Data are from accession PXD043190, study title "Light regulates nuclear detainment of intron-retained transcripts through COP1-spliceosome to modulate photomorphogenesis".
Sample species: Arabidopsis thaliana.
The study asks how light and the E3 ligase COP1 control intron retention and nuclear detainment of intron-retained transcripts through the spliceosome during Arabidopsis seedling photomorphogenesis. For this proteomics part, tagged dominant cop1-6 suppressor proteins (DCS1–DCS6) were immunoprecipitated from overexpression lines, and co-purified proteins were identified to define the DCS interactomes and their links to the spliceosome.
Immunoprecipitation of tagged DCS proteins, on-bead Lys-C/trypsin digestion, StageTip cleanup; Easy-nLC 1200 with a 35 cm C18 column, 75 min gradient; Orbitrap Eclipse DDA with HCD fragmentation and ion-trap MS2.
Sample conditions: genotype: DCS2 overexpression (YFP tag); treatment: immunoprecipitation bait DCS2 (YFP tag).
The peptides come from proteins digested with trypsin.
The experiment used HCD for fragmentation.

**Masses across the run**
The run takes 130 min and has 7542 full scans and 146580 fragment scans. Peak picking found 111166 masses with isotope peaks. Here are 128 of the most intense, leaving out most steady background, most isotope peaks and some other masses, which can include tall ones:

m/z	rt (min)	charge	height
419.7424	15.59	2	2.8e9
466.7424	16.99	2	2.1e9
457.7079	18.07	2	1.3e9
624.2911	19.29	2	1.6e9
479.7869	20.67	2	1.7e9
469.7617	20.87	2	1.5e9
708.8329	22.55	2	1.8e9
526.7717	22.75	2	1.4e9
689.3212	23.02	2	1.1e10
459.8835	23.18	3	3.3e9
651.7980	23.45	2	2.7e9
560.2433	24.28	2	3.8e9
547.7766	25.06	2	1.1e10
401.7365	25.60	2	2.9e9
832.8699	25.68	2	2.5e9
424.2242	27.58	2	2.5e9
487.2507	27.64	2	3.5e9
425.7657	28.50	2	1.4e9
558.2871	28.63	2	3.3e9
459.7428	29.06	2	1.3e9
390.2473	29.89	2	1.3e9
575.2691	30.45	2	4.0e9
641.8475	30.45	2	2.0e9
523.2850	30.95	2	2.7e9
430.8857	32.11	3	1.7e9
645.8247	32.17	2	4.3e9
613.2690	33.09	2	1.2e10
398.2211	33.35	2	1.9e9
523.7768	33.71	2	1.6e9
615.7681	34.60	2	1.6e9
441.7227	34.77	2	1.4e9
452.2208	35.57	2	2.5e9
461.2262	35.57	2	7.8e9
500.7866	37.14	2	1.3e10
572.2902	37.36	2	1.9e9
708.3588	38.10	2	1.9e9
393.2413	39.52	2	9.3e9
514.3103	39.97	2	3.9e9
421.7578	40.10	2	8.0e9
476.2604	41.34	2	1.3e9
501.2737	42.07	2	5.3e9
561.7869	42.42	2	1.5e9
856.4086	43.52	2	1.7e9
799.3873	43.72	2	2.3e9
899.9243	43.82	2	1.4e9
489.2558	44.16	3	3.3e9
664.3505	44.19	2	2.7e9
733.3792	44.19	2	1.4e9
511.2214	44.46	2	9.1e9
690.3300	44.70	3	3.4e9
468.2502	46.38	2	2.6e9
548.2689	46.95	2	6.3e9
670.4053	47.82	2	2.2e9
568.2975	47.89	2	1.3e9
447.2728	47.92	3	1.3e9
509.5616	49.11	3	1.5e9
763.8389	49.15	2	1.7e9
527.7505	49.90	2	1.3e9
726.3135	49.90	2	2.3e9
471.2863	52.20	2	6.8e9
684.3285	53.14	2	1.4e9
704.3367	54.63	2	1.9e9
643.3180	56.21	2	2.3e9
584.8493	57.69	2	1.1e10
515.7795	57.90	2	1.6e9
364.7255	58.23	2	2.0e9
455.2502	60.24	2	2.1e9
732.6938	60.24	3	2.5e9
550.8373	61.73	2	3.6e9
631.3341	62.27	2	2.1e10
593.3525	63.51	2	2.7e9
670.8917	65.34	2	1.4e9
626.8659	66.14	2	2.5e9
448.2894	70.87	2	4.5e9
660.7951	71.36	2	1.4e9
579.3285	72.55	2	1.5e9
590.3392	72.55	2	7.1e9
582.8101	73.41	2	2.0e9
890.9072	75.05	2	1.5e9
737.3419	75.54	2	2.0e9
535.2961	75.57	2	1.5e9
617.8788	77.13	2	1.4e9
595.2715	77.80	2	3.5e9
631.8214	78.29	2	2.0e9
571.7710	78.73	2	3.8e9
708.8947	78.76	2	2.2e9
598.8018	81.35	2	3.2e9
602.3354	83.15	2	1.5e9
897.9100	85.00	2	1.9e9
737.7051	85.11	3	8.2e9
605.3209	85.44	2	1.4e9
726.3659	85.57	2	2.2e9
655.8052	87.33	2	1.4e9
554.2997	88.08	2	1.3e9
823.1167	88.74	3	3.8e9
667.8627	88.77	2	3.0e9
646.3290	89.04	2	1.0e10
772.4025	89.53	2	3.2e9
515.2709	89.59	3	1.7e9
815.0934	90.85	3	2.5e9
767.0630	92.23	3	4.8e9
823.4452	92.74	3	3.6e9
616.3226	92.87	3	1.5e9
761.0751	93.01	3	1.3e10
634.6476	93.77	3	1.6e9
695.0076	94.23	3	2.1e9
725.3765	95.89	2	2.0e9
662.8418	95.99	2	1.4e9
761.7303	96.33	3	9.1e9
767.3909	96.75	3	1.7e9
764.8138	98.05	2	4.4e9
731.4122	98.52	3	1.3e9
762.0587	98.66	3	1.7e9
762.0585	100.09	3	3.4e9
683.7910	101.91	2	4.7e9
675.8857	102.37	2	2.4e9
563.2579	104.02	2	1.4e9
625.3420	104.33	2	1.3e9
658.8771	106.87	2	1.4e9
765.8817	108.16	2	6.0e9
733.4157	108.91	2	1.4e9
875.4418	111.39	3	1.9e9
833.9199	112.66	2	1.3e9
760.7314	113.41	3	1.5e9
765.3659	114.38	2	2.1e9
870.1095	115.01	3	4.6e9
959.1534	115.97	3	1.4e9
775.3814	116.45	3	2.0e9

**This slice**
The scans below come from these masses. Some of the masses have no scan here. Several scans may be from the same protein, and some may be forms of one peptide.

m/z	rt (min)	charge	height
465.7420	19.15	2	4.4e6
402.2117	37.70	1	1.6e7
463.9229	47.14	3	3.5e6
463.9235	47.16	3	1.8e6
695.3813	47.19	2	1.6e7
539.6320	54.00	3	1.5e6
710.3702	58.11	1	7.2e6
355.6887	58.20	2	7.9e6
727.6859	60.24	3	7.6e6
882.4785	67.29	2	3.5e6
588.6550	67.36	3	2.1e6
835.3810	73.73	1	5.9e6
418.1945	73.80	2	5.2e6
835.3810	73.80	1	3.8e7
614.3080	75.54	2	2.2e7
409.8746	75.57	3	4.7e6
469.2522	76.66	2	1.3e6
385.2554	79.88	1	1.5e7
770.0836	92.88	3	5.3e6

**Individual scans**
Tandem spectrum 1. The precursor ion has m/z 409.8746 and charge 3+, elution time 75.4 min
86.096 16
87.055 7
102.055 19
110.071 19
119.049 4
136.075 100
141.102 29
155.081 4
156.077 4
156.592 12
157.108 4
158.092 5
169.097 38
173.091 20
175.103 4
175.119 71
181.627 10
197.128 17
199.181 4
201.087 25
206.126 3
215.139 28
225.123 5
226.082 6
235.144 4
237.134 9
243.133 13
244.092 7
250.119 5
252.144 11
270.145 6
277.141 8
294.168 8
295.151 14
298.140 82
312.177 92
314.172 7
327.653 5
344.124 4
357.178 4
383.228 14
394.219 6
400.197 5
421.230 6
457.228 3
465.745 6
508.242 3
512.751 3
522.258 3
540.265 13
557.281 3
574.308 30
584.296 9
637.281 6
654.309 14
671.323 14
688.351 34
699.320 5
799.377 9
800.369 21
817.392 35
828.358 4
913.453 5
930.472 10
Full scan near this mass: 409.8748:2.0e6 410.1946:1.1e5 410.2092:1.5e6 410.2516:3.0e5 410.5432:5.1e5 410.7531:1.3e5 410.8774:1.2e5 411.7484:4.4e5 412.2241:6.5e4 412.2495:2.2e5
Leading candidate: PAEIENYVHR
Posterior probability: 0.99
Source protein: DEAD-box ATP-dependent RNA helicase 35 (RH35, Q9LU46)
Peaks accounted for: 86.096: Imm-L/I | 87.055: Imm-N | 102.055: Imm-E | 110.071: Imm-H | 136.075: Imm-Y | 141.102: a2+ | 156.592: y2++ | 157.108: y1-H2O+ | 158.092: y1-NH3+ | 169.097: b2+ | 173.091: internal AE-CO | 175.119: y1+ | 201.087: internal AE | 206.126: y3++ | 215.139: internal EI-CO | 225.123: internal EI-H2O | 226.082: internal EN-H2O | 237.134: internal VH | 243.133: internal EI | 244.092: internal EN | 270.145: a3+ | 294.168: y2-H2O+ | 295.151: y2-NH3+ | 298.140: b3+ | 312.177: y2+ | 314.172: internal AEI | 357.178: internal IEN | 394.219: y3-NH3+ | 400.197: y6-H2O++ | 457.228: y7-NH3++ | 465.745: y7++ | 522.258: b5-H2O+ | 540.265: b5+ | 557.281: y4-NH3+ | 574.308: y4+ | 637.281: b6-NH3+ | 654.309: b6+ | 671.323: y5-NH3+ | 688.351: y5+ | 800.369: y6-NH3+ | 817.392: y6+ | 913.453: y7-NH3+ | 930.472: y7+

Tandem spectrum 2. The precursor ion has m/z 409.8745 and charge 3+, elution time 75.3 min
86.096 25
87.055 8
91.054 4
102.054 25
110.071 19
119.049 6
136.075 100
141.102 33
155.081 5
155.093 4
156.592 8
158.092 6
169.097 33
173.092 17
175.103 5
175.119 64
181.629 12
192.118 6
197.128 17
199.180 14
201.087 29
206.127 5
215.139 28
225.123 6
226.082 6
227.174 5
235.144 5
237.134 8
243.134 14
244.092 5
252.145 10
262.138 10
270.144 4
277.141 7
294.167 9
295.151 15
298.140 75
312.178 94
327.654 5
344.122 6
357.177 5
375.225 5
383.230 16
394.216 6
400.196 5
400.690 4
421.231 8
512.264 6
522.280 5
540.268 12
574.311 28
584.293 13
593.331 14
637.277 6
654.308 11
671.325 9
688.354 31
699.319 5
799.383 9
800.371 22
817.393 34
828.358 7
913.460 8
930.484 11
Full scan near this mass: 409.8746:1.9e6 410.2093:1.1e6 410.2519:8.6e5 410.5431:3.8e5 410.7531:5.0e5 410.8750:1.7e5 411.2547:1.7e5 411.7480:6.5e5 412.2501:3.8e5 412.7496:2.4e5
Same precursor as scan 1 and at about the same time. Recurring here: that scan's y1+, y2+, y2++, y3++, y4+, y5+, y6+ and y7+.
Leading candidate: PAEIENYVHR
Posterior probability: 0.99
Source protein: DEAD-box ATP-dependent RNA helicase 35 (RH35, Q9LU46)
Peaks accounted for: 86.096: Imm-L/I | 87.055: Imm-N | 102.054: Imm-E | 110.071: Imm-H | 136.075: Imm-Y | 141.102: a2+ | 156.592: y2++ | 158.092: y1-NH3+ | 169.097: b2+ | 173.092: internal AE-CO | 175.119: y1+ | 201.087: internal AE | 206.127: y3++ | 215.139: internal EI-CO | 225.123: internal EI-H2O | 226.082: internal EN-H2O | 237.134: internal VH | 243.134: internal EI | 244.092: internal EN | 270.144: a3+ | 294.167: y2-H2O+ | 295.151: y2-NH3+ | 298.140: b3+ | 312.178: y2+ | 357.177: internal IEN | 394.216: y3-NH3+ | 400.196: y6-H2O++ | 400.690: y6-NH3++ | 540.268: b5+ | 574.311: y4+ | 637.277: b6-NH3+ | 654.308: b6+ | 671.325: y5-NH3+ | 688.354: y5+ | 799.383: y6-H2O+ | 800.371: y6-NH3+ | 817.393: y6+ | 913.460: y7-NH3+ | 930.484: y7+

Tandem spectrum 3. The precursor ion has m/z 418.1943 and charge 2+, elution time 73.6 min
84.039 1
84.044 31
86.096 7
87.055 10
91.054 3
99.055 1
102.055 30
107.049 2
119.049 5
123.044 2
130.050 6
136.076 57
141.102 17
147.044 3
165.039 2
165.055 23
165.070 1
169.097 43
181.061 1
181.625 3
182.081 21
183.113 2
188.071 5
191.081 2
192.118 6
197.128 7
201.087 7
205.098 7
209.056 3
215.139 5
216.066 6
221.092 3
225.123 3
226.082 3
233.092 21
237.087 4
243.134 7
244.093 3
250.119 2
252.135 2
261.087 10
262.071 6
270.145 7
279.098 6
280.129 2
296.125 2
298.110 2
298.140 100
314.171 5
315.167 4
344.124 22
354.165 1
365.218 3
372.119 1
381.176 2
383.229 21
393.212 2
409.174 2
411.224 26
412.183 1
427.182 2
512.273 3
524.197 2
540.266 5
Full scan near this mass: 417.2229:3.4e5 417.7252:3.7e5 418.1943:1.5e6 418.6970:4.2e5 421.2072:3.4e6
Compared with scan 2, this peptide measures about 392.23 Da lighter. The peaks in common include that scan's b2+, b3+ and b5+. Shifted by that mass: scan 2's y4+ to 182.081 (y1+ here), y5+ to 296.125 (y2+ here).
Leading candidate: PAEIENY
Posterior probability: 0.95
Source protein: DEAD-box ATP-dependent RNA helicase 35 (RH35, Q9LU46)
Peaks accounted for: 84.044: Imm-E-H2O | 86.096: Imm-L/I | 87.055: Imm-N | 102.055: Imm-E | 136.076: Imm-Y | 141.102: a2+ | 169.097: b2+ | 182.081: y1+ | 201.087: internal AE | 215.139: internal EI-CO | 225.123: internal EI-H2O | 226.082: internal EN-H2O | 243.134: internal EI | 244.093: internal EN | 270.145: a3+ | 279.098: y2-NH3+ | 280.129: b3-H2O+ | 296.125: y2+ | 298.140: b3+ | 314.171: internal AEI | 383.229: a4+ | 393.212: b4-H2O+ | 411.224: b4+ | 512.273: a5+ | 540.266: b5+

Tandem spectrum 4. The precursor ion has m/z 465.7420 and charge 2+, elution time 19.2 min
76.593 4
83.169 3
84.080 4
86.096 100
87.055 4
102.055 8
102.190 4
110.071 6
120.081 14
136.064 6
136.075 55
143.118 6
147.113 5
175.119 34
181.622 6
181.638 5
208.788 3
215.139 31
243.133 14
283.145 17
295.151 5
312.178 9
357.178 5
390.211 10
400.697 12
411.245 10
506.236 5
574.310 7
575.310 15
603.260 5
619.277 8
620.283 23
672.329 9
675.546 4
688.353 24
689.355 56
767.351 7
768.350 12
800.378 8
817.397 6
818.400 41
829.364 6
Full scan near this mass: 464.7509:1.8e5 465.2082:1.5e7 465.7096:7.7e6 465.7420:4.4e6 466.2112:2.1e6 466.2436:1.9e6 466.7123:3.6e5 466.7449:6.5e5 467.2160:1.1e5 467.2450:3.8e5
Relative to scan 2, this peptide measures about 297.13 Da lighter. Shared peaks include that scan's y1+, y2+, y4+, y5+ and y6+. Moved by the same mass: that scan's b5+ to 243.133 (b2+ here), b6+ to 357.178 (b3+ here).
Leading candidate: IENYVHR
Posterior probability: 0.99
Source protein: DEAD-box ATP-dependent RNA helicase 35 (RH35, Q9LU46) (or a close relative)
Peaks accounted for: 86.096: Imm-L/I | 87.055: Imm-N | 102.055: Imm-E | 110.071: Imm-H | 136.075: Imm-Y | 175.119: y1+ | 215.139: a2+ | 243.133: b2+ | 295.151: y2-NH3+ | 312.178: y2+ | 357.178: b3+ | 411.245: y3+ | 574.310: y4+ | 688.353: y5+ | 800.378: y6-NH3+ | 817.397: y6+

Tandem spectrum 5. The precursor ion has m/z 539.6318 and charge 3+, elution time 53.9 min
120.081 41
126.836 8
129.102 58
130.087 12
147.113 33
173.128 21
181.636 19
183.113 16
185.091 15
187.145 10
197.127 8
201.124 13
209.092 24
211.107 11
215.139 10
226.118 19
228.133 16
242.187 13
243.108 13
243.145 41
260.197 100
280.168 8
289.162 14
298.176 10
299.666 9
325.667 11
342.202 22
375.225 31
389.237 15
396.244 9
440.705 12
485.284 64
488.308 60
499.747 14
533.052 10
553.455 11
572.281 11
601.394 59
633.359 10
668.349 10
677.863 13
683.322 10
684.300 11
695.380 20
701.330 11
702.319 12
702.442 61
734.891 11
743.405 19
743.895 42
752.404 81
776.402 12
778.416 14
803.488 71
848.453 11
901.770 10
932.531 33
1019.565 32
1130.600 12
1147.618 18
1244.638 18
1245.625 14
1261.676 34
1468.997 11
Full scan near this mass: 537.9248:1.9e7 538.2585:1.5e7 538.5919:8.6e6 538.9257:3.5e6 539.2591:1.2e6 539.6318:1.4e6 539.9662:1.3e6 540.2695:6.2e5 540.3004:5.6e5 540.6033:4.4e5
Leading candidate: INKNQSETTLLDLK
Posterior probability: 0.99
Source protein: DEAD-box ATP-dependent RNA helicase 35 (RH35, Q9LU46)
Peaks accounted for: 129.102: y1-H2O+ | 130.087: y1-NH3+ | 147.113: y1+ | 187.145: internal TL-CO | 197.127: internal TL-H2O | 211.107: b2-NH3+ | 215.139: internal TL | 228.133: b2+ | 242.187: y2-H2O+ | 243.108: internal NQ | 243.145: internal NK | 260.197: y2+ | 299.666: b5++ | 342.202: internal LLD | 375.225: y3+ | 488.308: y4+ | 499.747: b9-H2O++ | 601.394: y5+ | 695.380: y12++ | 702.442: y6+ | 743.405: y13-H2O++ | 743.895: y13-NH3++ | 752.404: y13++ | 803.488: y7+ | 932.531: y8+ | 1019.565: y9+ | 1130.600: y10-NH3+ | 1147.618: y10+ | 1244.638: y11-NH3+ | 1261.676: y11+

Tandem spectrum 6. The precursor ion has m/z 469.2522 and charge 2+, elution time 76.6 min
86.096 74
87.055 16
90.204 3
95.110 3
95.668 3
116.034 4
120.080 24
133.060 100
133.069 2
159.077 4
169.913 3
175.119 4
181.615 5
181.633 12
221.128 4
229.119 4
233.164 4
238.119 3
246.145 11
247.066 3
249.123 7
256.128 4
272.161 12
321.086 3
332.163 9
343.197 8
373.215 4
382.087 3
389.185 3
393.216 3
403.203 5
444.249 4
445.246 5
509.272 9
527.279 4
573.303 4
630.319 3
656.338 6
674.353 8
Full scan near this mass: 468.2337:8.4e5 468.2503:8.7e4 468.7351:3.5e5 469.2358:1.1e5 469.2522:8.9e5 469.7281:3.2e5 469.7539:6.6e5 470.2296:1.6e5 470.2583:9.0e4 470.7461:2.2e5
Leading candidate: TGIATTFIN
Posterior probability: 0.99
Source protein: DEAD-box ATP-dependent RNA helicase 35 (RH35, Q9LU46) (or a close relative)
Peaks accounted for: 86.096: Imm-L/I | 87.055: Imm-N | 116.034: y1-NH3+ | 120.080: Imm-F | 133.060: y1+ | 159.077: b2+ | 221.128: internal TF-CO | 229.119: y2-NH3+ | 246.145: y2+ | 249.123: internal TF | 272.161: b3+ | 343.197: b4+ | 393.216: y3+ | 444.249: b5+ | 527.279: b6-H2O+ | 674.353: b7-H2O+

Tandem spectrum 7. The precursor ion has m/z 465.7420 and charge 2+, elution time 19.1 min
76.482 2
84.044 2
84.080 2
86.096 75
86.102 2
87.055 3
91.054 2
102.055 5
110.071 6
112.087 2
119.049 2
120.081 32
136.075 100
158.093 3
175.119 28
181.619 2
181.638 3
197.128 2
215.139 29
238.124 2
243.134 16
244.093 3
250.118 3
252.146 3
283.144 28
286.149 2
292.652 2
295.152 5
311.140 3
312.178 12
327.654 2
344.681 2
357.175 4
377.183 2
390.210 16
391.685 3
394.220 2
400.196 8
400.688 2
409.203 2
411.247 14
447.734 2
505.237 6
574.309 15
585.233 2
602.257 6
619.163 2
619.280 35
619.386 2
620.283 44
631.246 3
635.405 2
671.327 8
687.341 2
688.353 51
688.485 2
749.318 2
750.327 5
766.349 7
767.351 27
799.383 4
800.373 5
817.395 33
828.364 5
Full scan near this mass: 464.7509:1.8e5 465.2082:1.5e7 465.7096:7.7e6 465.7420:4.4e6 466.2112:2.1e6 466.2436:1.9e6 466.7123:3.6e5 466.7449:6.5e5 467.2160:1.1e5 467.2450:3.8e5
Same precursor as scan 4 and at about the same time. Recurring here: scan 4's b2+, b3+, y1+, y2+, y3+, y4+, y5+ and y6+.
Leading candidate: IENYVHR
Posterior probability: 0.99
Source protein: DEAD-box ATP-dependent RNA helicase 35 (RH35, Q9LU46) (or a close relative)
Peaks accounted for: 84.044: Imm-E-H2O | 86.096: Imm-L/I | 87.055: Imm-N | 102.055: Imm-E | 110.071: Imm-H | 112.087: Imm-R-NH3 | 136.075: Imm-Y | 158.093: y1-NH3+ | 175.119: y1+ | 215.139: a2+ | 243.134: b2+ | 244.093: internal EN | 295.152: y2-NH3+ | 312.178: y2+ | 344.681: y5++ | 357.175: b3+ | 377.183: internal NYV | 394.220: y3-NH3+ | 400.196: y6-H2O++ | 400.688: y6-NH3++ | 409.203: y6++ | 411.247: y3+ | 574.309: y4+ | 671.327: y5-NH3+ | 688.353: y5+ | 799.383: y6-H2O+ | 800.373: y6-NH3+ | 817.395: y6+

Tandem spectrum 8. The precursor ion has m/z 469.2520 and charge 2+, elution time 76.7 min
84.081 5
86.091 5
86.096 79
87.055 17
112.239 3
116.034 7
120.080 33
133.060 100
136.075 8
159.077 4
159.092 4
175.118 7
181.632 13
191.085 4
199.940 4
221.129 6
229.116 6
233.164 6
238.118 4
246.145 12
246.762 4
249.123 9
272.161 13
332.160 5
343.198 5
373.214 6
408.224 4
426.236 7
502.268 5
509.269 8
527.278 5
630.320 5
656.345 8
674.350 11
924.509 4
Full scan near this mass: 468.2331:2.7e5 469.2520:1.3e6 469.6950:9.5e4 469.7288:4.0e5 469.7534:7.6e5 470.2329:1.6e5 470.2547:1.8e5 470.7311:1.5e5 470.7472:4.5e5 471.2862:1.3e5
The same precursor as scan 6 and at about the same time. The peaks in common include scan 6's b2+, b3+, b4+, y1+ and y2+.
Leading candidate: TGIATTFIN
Posterior probability: 0.99
Source protein: DEAD-box ATP-dependent RNA helicase 35 (RH35, Q9LU46) (or a close relative)
Peaks accounted for: 86.096: Imm-L/I | 87.055: Imm-N | 116.034: y1-NH3+ | 120.080: Imm-F | 133.060: y1+ | 159.077: b2+ | 221.129: internal TF-CO | 229.116: y2-NH3+ | 246.145: y2+ | 249.123: internal TF | 272.161: b3+ | 343.198: b4+ | 426.236: b5-H2O+ | 527.278: b6-H2O+ | 674.350: b7-H2O+

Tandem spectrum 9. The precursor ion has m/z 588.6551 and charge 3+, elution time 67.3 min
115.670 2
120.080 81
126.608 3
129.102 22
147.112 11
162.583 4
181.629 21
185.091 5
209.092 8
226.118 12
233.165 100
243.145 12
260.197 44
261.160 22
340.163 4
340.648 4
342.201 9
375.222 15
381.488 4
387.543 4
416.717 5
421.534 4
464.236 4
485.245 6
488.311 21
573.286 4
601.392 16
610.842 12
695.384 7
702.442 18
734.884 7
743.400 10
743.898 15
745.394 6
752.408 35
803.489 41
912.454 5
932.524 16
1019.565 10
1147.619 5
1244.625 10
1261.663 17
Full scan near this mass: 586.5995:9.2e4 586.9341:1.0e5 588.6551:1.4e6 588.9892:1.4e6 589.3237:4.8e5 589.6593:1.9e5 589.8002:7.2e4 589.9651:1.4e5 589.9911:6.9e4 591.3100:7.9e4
Compared with scan 5, the neutral mass is about 147.07 Da heavier. Recurring here: scan 5's y5+, y6+, y7+, y8+, y9+, y10+, y11+ and y13++.
Leading candidate: FINKNQSETTLLDLK
Posterior probability: 0.99
Source protein: DEAD-box ATP-dependent RNA helicase 35 (RH35, Q9LU46)
Peaks accounted for: 120.080: Imm-F | 129.102: y1-H2O+ | 147.112: y1+ | 233.165: a2+ | 243.145: b2-H2O+ | 260.197: y2+ | 261.160: b2+ | 342.201: internal LLD | 375.222: y3+ | 416.717: b7++ | 485.245: internal NKNQ | 488.311: y4+ | 573.286: b10-H2O++ | 601.392: y5+ | 695.384: b12++ | 702.442: y6+ | 743.400: y13-H2O++ | 743.898: y13-NH3++ | 745.394: b6+ | 752.408: y13++ | 803.489: y7+ | 932.524: y8+ | 1019.565: y9+ | 1147.619: y10+ | 1244.625: y11-NH3+ | 1261.663: y11+

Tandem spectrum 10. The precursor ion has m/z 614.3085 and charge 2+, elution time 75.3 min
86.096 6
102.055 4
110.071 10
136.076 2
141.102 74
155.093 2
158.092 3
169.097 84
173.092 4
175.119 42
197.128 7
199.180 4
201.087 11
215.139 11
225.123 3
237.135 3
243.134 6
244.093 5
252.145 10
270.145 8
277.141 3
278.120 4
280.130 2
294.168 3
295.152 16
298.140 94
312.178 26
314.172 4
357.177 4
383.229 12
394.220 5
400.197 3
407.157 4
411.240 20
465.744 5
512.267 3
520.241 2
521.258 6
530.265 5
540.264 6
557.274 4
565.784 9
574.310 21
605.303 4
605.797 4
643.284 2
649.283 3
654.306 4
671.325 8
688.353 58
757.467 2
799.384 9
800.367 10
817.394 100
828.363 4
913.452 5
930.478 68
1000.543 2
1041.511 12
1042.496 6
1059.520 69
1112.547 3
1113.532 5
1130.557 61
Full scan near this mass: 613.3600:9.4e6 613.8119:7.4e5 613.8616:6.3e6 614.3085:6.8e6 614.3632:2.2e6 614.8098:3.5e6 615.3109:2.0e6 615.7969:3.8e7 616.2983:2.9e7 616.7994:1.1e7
The same neutral mass as scan 1, at another charge and at about the same time. Recurring here: scan 1's b6+, y1+, y2+, y4+, y5+, y6+, y7+ and y7++.
Leading candidate: PAEIENYVHR
Posterior probability: 0.99
Source protein: DEAD-box ATP-dependent RNA helicase 35 (RH35, Q9LU46)
Peaks accounted for: 86.096: Imm-L/I | 102.055: Imm-E | 110.071: Imm-H | 136.076: Imm-Y | 141.102: a2+ | 158.092: y1-NH3+ | 169.097: b2+ | 173.092: internal AE-CO | 175.119: y1+ | 201.087: internal AE | 215.139: internal EI-CO | 225.123: internal EI-H2O | 237.135: internal VH | 243.134: internal EI | 244.093: internal EN | 270.145: a3+ | 280.130: b3-H2O+ | 294.168: y2-H2O+ | 295.152: y2-NH3+ | 298.140: b3+ | 312.178: y2+ | 314.172: internal AEI | 357.177: internal IEN | 394.220: y3-NH3+ | 400.197: y6-H2O++ | 407.157: internal ENY | 465.744: y7++ | 520.241: internal IENY | 521.258: y8-H2O++ | 530.265: y8++ | 540.264: b5+ | 565.784: y9++ | 574.310: y4+ | 605.303: parent-H2O++ | 605.797: parent-NH3++ | 654.306: b6+ | 671.325: y5-NH3+ | 688.353: y5+ | 799.384: y6-H2O+ | 800.367: y6-NH3+ | 817.394: y6+ | 913.452: y7-NH3+ | 930.478: y7+ | 1041.511: y8-H2O+ | 1042.496: y8-NH3+ | 1059.520: y8+ | 1112.547: y9-H2O+ | 1113.532: y9-NH3+ | 1130.557: y9+

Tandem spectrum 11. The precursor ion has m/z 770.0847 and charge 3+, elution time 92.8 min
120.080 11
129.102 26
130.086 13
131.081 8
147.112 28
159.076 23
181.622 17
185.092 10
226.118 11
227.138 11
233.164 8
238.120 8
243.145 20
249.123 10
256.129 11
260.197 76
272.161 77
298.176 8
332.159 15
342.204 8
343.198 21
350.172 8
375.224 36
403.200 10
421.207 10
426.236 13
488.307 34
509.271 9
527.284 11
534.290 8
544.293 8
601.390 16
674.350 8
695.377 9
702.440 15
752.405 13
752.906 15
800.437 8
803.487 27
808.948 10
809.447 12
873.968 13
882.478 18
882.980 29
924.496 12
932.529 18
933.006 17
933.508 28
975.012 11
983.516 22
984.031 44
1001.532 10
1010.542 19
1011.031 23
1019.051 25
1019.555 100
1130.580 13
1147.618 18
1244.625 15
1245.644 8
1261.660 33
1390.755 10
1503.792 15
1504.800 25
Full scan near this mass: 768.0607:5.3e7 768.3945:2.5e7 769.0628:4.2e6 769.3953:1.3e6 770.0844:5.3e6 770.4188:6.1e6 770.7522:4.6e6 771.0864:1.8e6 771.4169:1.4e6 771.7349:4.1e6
Compared with scan 9, this peptide measures about 544.29 Da heavier. Recurring here: scan 9's y5+, y6+, y7+, y8+, y9+, y10+, y11+ and y13++.
Leading candidate: TGIATTFINKNQSETTLLDLK
Posterior probability: 0.99
Source protein: DEAD-box ATP-dependent RNA helicase 35 (RH35, Q9LU46)
Peaks accounted for: 120.080: Imm-F | 129.102: y1-H2O+ | 130.086: y1-NH3+ | 131.081: a2+ | 147.112: y1+ | 159.076: b2+ | 243.145: internal NK | 249.123: internal TF | 260.197: y2+ | 272.161: b3+ | 332.159: internal TTF-H2O | 342.204: internal LLD | 343.198: b4+ | 350.172: internal TTF | 375.224: y3+ | 421.207: internal ATTF | 426.236: b5-H2O+ | 488.307: y4+ | 527.284: b6-H2O+ | 601.390: y5+ | 674.350: b7-H2O+ | 695.377: y12++ | 702.440: y6+ | 752.405: y13++ | 752.906: y13++ M+1 | 800.437: y14-NH3++ | 803.487: y7+ | 808.948: y14++ | 809.447: y14++ M+1 | 873.968: y15-NH3++ | 882.478: y15++ | 882.980: y15++ M+1 | 924.496: y16-NH3++ | 932.529: y8+ | 933.006: y16++ | 933.508: y16++ M+1 | 975.012: y17-NH3++ | 983.516: y17++ | 1010.542: y18-NH3++ | 1019.051: y18++ | 1019.555: y9+ | 1130.580: y10-NH3+ | 1147.618: y10+ | 1244.625: y11-NH3+ | 1261.660: y11+ | 1503.792: y13+ | 1504.800: y13+ M+1

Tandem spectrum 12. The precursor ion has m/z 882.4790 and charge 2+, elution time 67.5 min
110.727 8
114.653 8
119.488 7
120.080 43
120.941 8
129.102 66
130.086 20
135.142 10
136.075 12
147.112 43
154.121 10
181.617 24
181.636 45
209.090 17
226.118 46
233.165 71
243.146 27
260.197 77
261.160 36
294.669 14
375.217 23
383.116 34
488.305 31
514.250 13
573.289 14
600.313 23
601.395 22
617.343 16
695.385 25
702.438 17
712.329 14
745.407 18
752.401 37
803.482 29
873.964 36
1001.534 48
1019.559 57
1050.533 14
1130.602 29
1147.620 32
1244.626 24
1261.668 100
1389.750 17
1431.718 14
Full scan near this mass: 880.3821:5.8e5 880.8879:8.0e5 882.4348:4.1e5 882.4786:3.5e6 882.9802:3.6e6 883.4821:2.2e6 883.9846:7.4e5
The same neutral mass as scan 9, in a different charge state and at about the same time. The peaks in common include that scan's y4+, y5+, y6+, y7+, y9+, y10+, y11+ and y13++.
Leading candidate: FINKNQSETTLLDLK
Posterior probability: 0.99
Source protein: DEAD-box ATP-dependent RNA helicase 35 (RH35, Q9LU46)
Peaks accounted for: 120.080: Imm-F | 129.102: y1-H2O+ | 130.086: y1-NH3+ | 147.112: y1+ | 233.165: a2+ | 243.146: b2-H2O+ | 260.197: y2+ | 261.160: b2+ | 375.217: y3+ | 488.305: y4+ | 573.289: b10-H2O++ | 600.313: b5-NH3+ | 601.395: y5+ | 617.343: b5+ | 695.385: b12++ | 702.438: y6+ | 745.407: b6+ | 752.401: y13++ | 803.482: y7+ | 873.964: parent-NH3++ | 1001.534: y9-H2O+ | 1019.559: y9+ | 1130.602: y10-NH3+ | 1147.620: y10+ | 1244.626: y11-NH3+ | 1261.668: y11+ | 1389.750: b12+

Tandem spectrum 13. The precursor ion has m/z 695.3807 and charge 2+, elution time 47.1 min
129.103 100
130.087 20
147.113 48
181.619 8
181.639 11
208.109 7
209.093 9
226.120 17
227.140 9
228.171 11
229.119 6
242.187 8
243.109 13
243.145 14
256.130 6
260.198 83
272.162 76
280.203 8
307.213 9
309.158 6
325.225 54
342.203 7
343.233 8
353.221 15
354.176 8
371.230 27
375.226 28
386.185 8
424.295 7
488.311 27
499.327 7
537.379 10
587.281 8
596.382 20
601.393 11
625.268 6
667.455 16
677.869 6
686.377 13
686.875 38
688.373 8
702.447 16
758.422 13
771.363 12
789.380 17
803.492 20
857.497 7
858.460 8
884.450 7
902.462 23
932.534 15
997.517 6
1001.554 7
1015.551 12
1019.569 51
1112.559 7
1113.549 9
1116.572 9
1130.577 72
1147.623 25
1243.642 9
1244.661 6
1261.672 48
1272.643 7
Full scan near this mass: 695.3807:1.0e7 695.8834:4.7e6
Compared with scan 5, this peptide measures about 227.13 Da lighter. Recurring here: that scan's y4+, y5+, y6+, y7+, y8+, y9+, y10+ and y11+.
Leading candidate: KNQSETTLLDLK
Posterior probability: 0.99
Source protein: DEAD-box ATP-dependent RNA helicase 35 (RH35, Q9LU46)
Peaks accounted for: 129.103: y1-H2O+ | 130.087: y1-NH3+ | 147.113: y1+ | 226.120: b2-NH3+ | 229.119: internal LD | 242.187: y2-H2O+ | 243.109: internal NQ | 243.145: b2+ | 260.198: y2+ | 342.203: internal LLD | 354.176: b3-NH3+ | 375.226: y3+ | 386.185: b7-H2O++ | 488.311: y4+ | 587.281: b5+ | 601.393: y5+ | 686.377: parent-H2O++ | 686.875: parent-NH3++ | 702.447: y6+ | 771.363: b7-H2O+ | 789.380: b7+ | 803.492: y7+ | 884.450: b8-H2O+ | 902.462: b8+ | 932.534: y8+ | 1001.554: y9-H2O+ | 1015.551: b9+ | 1019.569: y9+ | 1112.559: b10-H2O+ | 1113.549: b10-NH3+ | 1130.577: b10+ | 1147.623: y10+ | 1261.672: y11+

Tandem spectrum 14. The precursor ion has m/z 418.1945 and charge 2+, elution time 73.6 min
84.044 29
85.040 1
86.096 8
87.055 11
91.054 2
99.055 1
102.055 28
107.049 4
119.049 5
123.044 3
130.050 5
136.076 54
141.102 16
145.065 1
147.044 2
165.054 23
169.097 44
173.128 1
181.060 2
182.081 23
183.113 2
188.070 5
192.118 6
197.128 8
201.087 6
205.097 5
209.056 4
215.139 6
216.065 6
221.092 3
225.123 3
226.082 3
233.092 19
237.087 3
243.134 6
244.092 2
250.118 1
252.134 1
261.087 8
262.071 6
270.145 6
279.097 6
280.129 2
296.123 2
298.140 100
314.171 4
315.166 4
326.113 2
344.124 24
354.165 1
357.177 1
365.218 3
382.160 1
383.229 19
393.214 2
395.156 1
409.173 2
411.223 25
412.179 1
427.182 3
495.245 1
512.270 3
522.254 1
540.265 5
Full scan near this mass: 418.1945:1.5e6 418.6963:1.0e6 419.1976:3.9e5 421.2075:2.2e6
Same precursor as scan 3 and at about the same time. Shared peaks include scan 3's b2+, b3+, b4+, b5+, y1+ and y2+.
Leading candidate: PAEIENY
Posterior probability: 0.95
Source protein: DEAD-box ATP-dependent RNA helicase 35 (RH35, Q9LU46)
Peaks accounted for: 84.044: Imm-E-H2O | 86.096: Imm-L/I | 87.055: Imm-N | 102.055: Imm-E | 136.076: Imm-Y | 141.102: a2+ | 169.097: b2+ | 182.081: y1+ | 201.087: internal AE | 215.139: internal EI-CO | 225.123: internal EI-H2O | 226.082: internal EN-H2O | 243.134: internal EI | 244.092: internal EN | 270.145: a3+ | 279.097: y2-NH3+ | 280.129: b3-H2O+ | 296.123: y2+ | 298.140: b3+ | 314.171: internal AEI | 357.177: internal IEN | 383.229: a4+ | 393.214: b4-H2O+ | 411.223: b4+ | 512.270: a5+ | 522.254: b5-H2O+ | 540.265: b5+

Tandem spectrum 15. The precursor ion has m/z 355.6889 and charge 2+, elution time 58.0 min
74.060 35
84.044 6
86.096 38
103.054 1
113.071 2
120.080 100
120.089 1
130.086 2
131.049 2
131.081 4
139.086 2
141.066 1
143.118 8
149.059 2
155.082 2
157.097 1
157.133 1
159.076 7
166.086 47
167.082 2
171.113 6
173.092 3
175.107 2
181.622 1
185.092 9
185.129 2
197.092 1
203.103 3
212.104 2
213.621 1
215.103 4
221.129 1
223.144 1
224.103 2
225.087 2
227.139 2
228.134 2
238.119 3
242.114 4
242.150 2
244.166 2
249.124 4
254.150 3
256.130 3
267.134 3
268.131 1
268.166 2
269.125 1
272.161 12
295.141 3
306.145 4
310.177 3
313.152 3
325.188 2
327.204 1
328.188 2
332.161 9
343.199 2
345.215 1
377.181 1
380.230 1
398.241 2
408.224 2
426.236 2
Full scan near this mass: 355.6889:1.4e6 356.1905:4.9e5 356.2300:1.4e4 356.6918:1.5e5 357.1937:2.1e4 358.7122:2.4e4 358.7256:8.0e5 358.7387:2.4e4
Relative to scan 8, the neutral mass is about 227.13 Da lighter. Shared peaks include scan 8's b2+, b3+ and b4+.
Leading candidate: TGIATTF
Posterior probability: 0.90
Source protein: DEAD-box ATP-dependent RNA helicase 35 (RH35, Q9LU46) (or a close relative)
Peaks accounted for: 74.060: a1+ | 86.096: Imm-L/I | 120.080: Imm-F | 131.081: a2+ | 141.066: b2-H2O+ | 143.118: internal GI-CO | 155.082: internal AT-H2O | 157.133: internal IA-CO | 159.076: b2+ | 166.086: y1+ | 171.113: internal GI | 173.092: internal AT | 175.107: internal TT-CO | 185.092: internal TT-H2O | 185.129: internal IA | 203.103: internal TT | 242.150: internal GIA | 244.166: a3+ | 249.124: y2-H2O+ | 254.150: b3-H2O+ | 267.134: y2+ | 272.161: b3+ | 325.188: b4-H2O+ | 343.199: b4+ | 426.236: b5-H2O+

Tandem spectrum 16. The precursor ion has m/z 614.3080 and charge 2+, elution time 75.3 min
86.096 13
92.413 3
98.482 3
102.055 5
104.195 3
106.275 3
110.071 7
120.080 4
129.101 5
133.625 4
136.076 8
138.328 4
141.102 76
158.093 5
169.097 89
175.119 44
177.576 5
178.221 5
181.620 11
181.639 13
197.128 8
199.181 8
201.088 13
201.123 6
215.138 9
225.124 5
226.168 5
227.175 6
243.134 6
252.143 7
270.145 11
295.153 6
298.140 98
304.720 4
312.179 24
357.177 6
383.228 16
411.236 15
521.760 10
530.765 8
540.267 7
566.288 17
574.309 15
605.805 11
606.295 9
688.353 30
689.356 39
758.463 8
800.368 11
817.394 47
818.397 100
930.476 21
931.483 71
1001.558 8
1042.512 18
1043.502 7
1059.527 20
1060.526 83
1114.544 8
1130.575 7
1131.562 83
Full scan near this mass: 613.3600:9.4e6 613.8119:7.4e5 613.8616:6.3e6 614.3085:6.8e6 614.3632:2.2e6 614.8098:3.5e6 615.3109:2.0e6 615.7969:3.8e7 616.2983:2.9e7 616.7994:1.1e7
The same neutral mass as scan 2, at another charge and at about the same time. Shared peaks include scan 2's b3+, b5+, y1+, y2+, y4+, y5+, y6+ and y7+.
Leading candidate: PAEIENYVHR
Posterior probability: 0.99
Source protein: DEAD-box ATP-dependent RNA helicase 35 (RH35, Q9LU46)
Peaks accounted for: 86.096: Imm-L/I | 102.055: Imm-E | 110.071: Imm-H | 136.076: Imm-Y | 141.102: a2+ | 158.093: y1-NH3+ | 169.097: b2+ | 175.119: y1+ | 201.088: internal AE | 215.138: internal EI-CO | 225.124: internal EI-H2O | 243.134: internal EI | 270.145: a3+ | 295.153: y2-NH3+ | 298.140: b3+ | 312.179: y2+ | 357.177: internal IEN | 540.267: b5+ | 574.309: y4+ | 688.353: y5+ | 800.368: y6-NH3+ | 817.394: y6+ | 930.476: y7+ | 1059.527: y8+

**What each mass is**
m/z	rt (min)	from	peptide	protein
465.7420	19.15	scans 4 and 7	IENYVHR	RH35 (or a close relative)
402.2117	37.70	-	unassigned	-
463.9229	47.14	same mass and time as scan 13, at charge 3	KNQSETTLLDLK	RH35
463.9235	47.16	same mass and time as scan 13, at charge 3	KNQSETTLLDLK	RH35
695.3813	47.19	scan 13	KNQSETTLLDLK	RH35
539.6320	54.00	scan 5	INKNQSETTLLDLK	RH35
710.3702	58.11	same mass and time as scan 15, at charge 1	TGIATTF	RH35 (or a close relative)
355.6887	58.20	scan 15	TGIATTF	RH35 (or a close relative)
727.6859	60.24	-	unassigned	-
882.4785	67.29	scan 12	FINKNQSETTLLDLK	RH35
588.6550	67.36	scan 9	FINKNQSETTLLDLK	RH35
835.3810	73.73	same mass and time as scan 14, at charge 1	PAEIENY	RH35
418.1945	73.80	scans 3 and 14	PAEIENY	RH35
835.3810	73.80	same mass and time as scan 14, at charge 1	PAEIENY	RH35
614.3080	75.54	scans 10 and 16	PAEIENYVHR	RH35
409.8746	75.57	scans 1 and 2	PAEIENYVHR	RH35
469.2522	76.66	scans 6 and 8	TGIATTFIN	RH35 (or a close relative)
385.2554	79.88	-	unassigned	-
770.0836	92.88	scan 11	TGIATTFINKNQSETTLLDLK	RH35

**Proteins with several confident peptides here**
- Scans 1, 2, 3, 4, 5, 6, 7, 8, 9, 10, 11, 12, 13, 14, 15 and 16: 9 peptides of DEAD-box ATP-dependent RNA helicase 35 (RH35, Q9LU46). These scans cover residues 475-484 and 494-514 of its 591 residues. 3 of the peptides could also come from a close relative.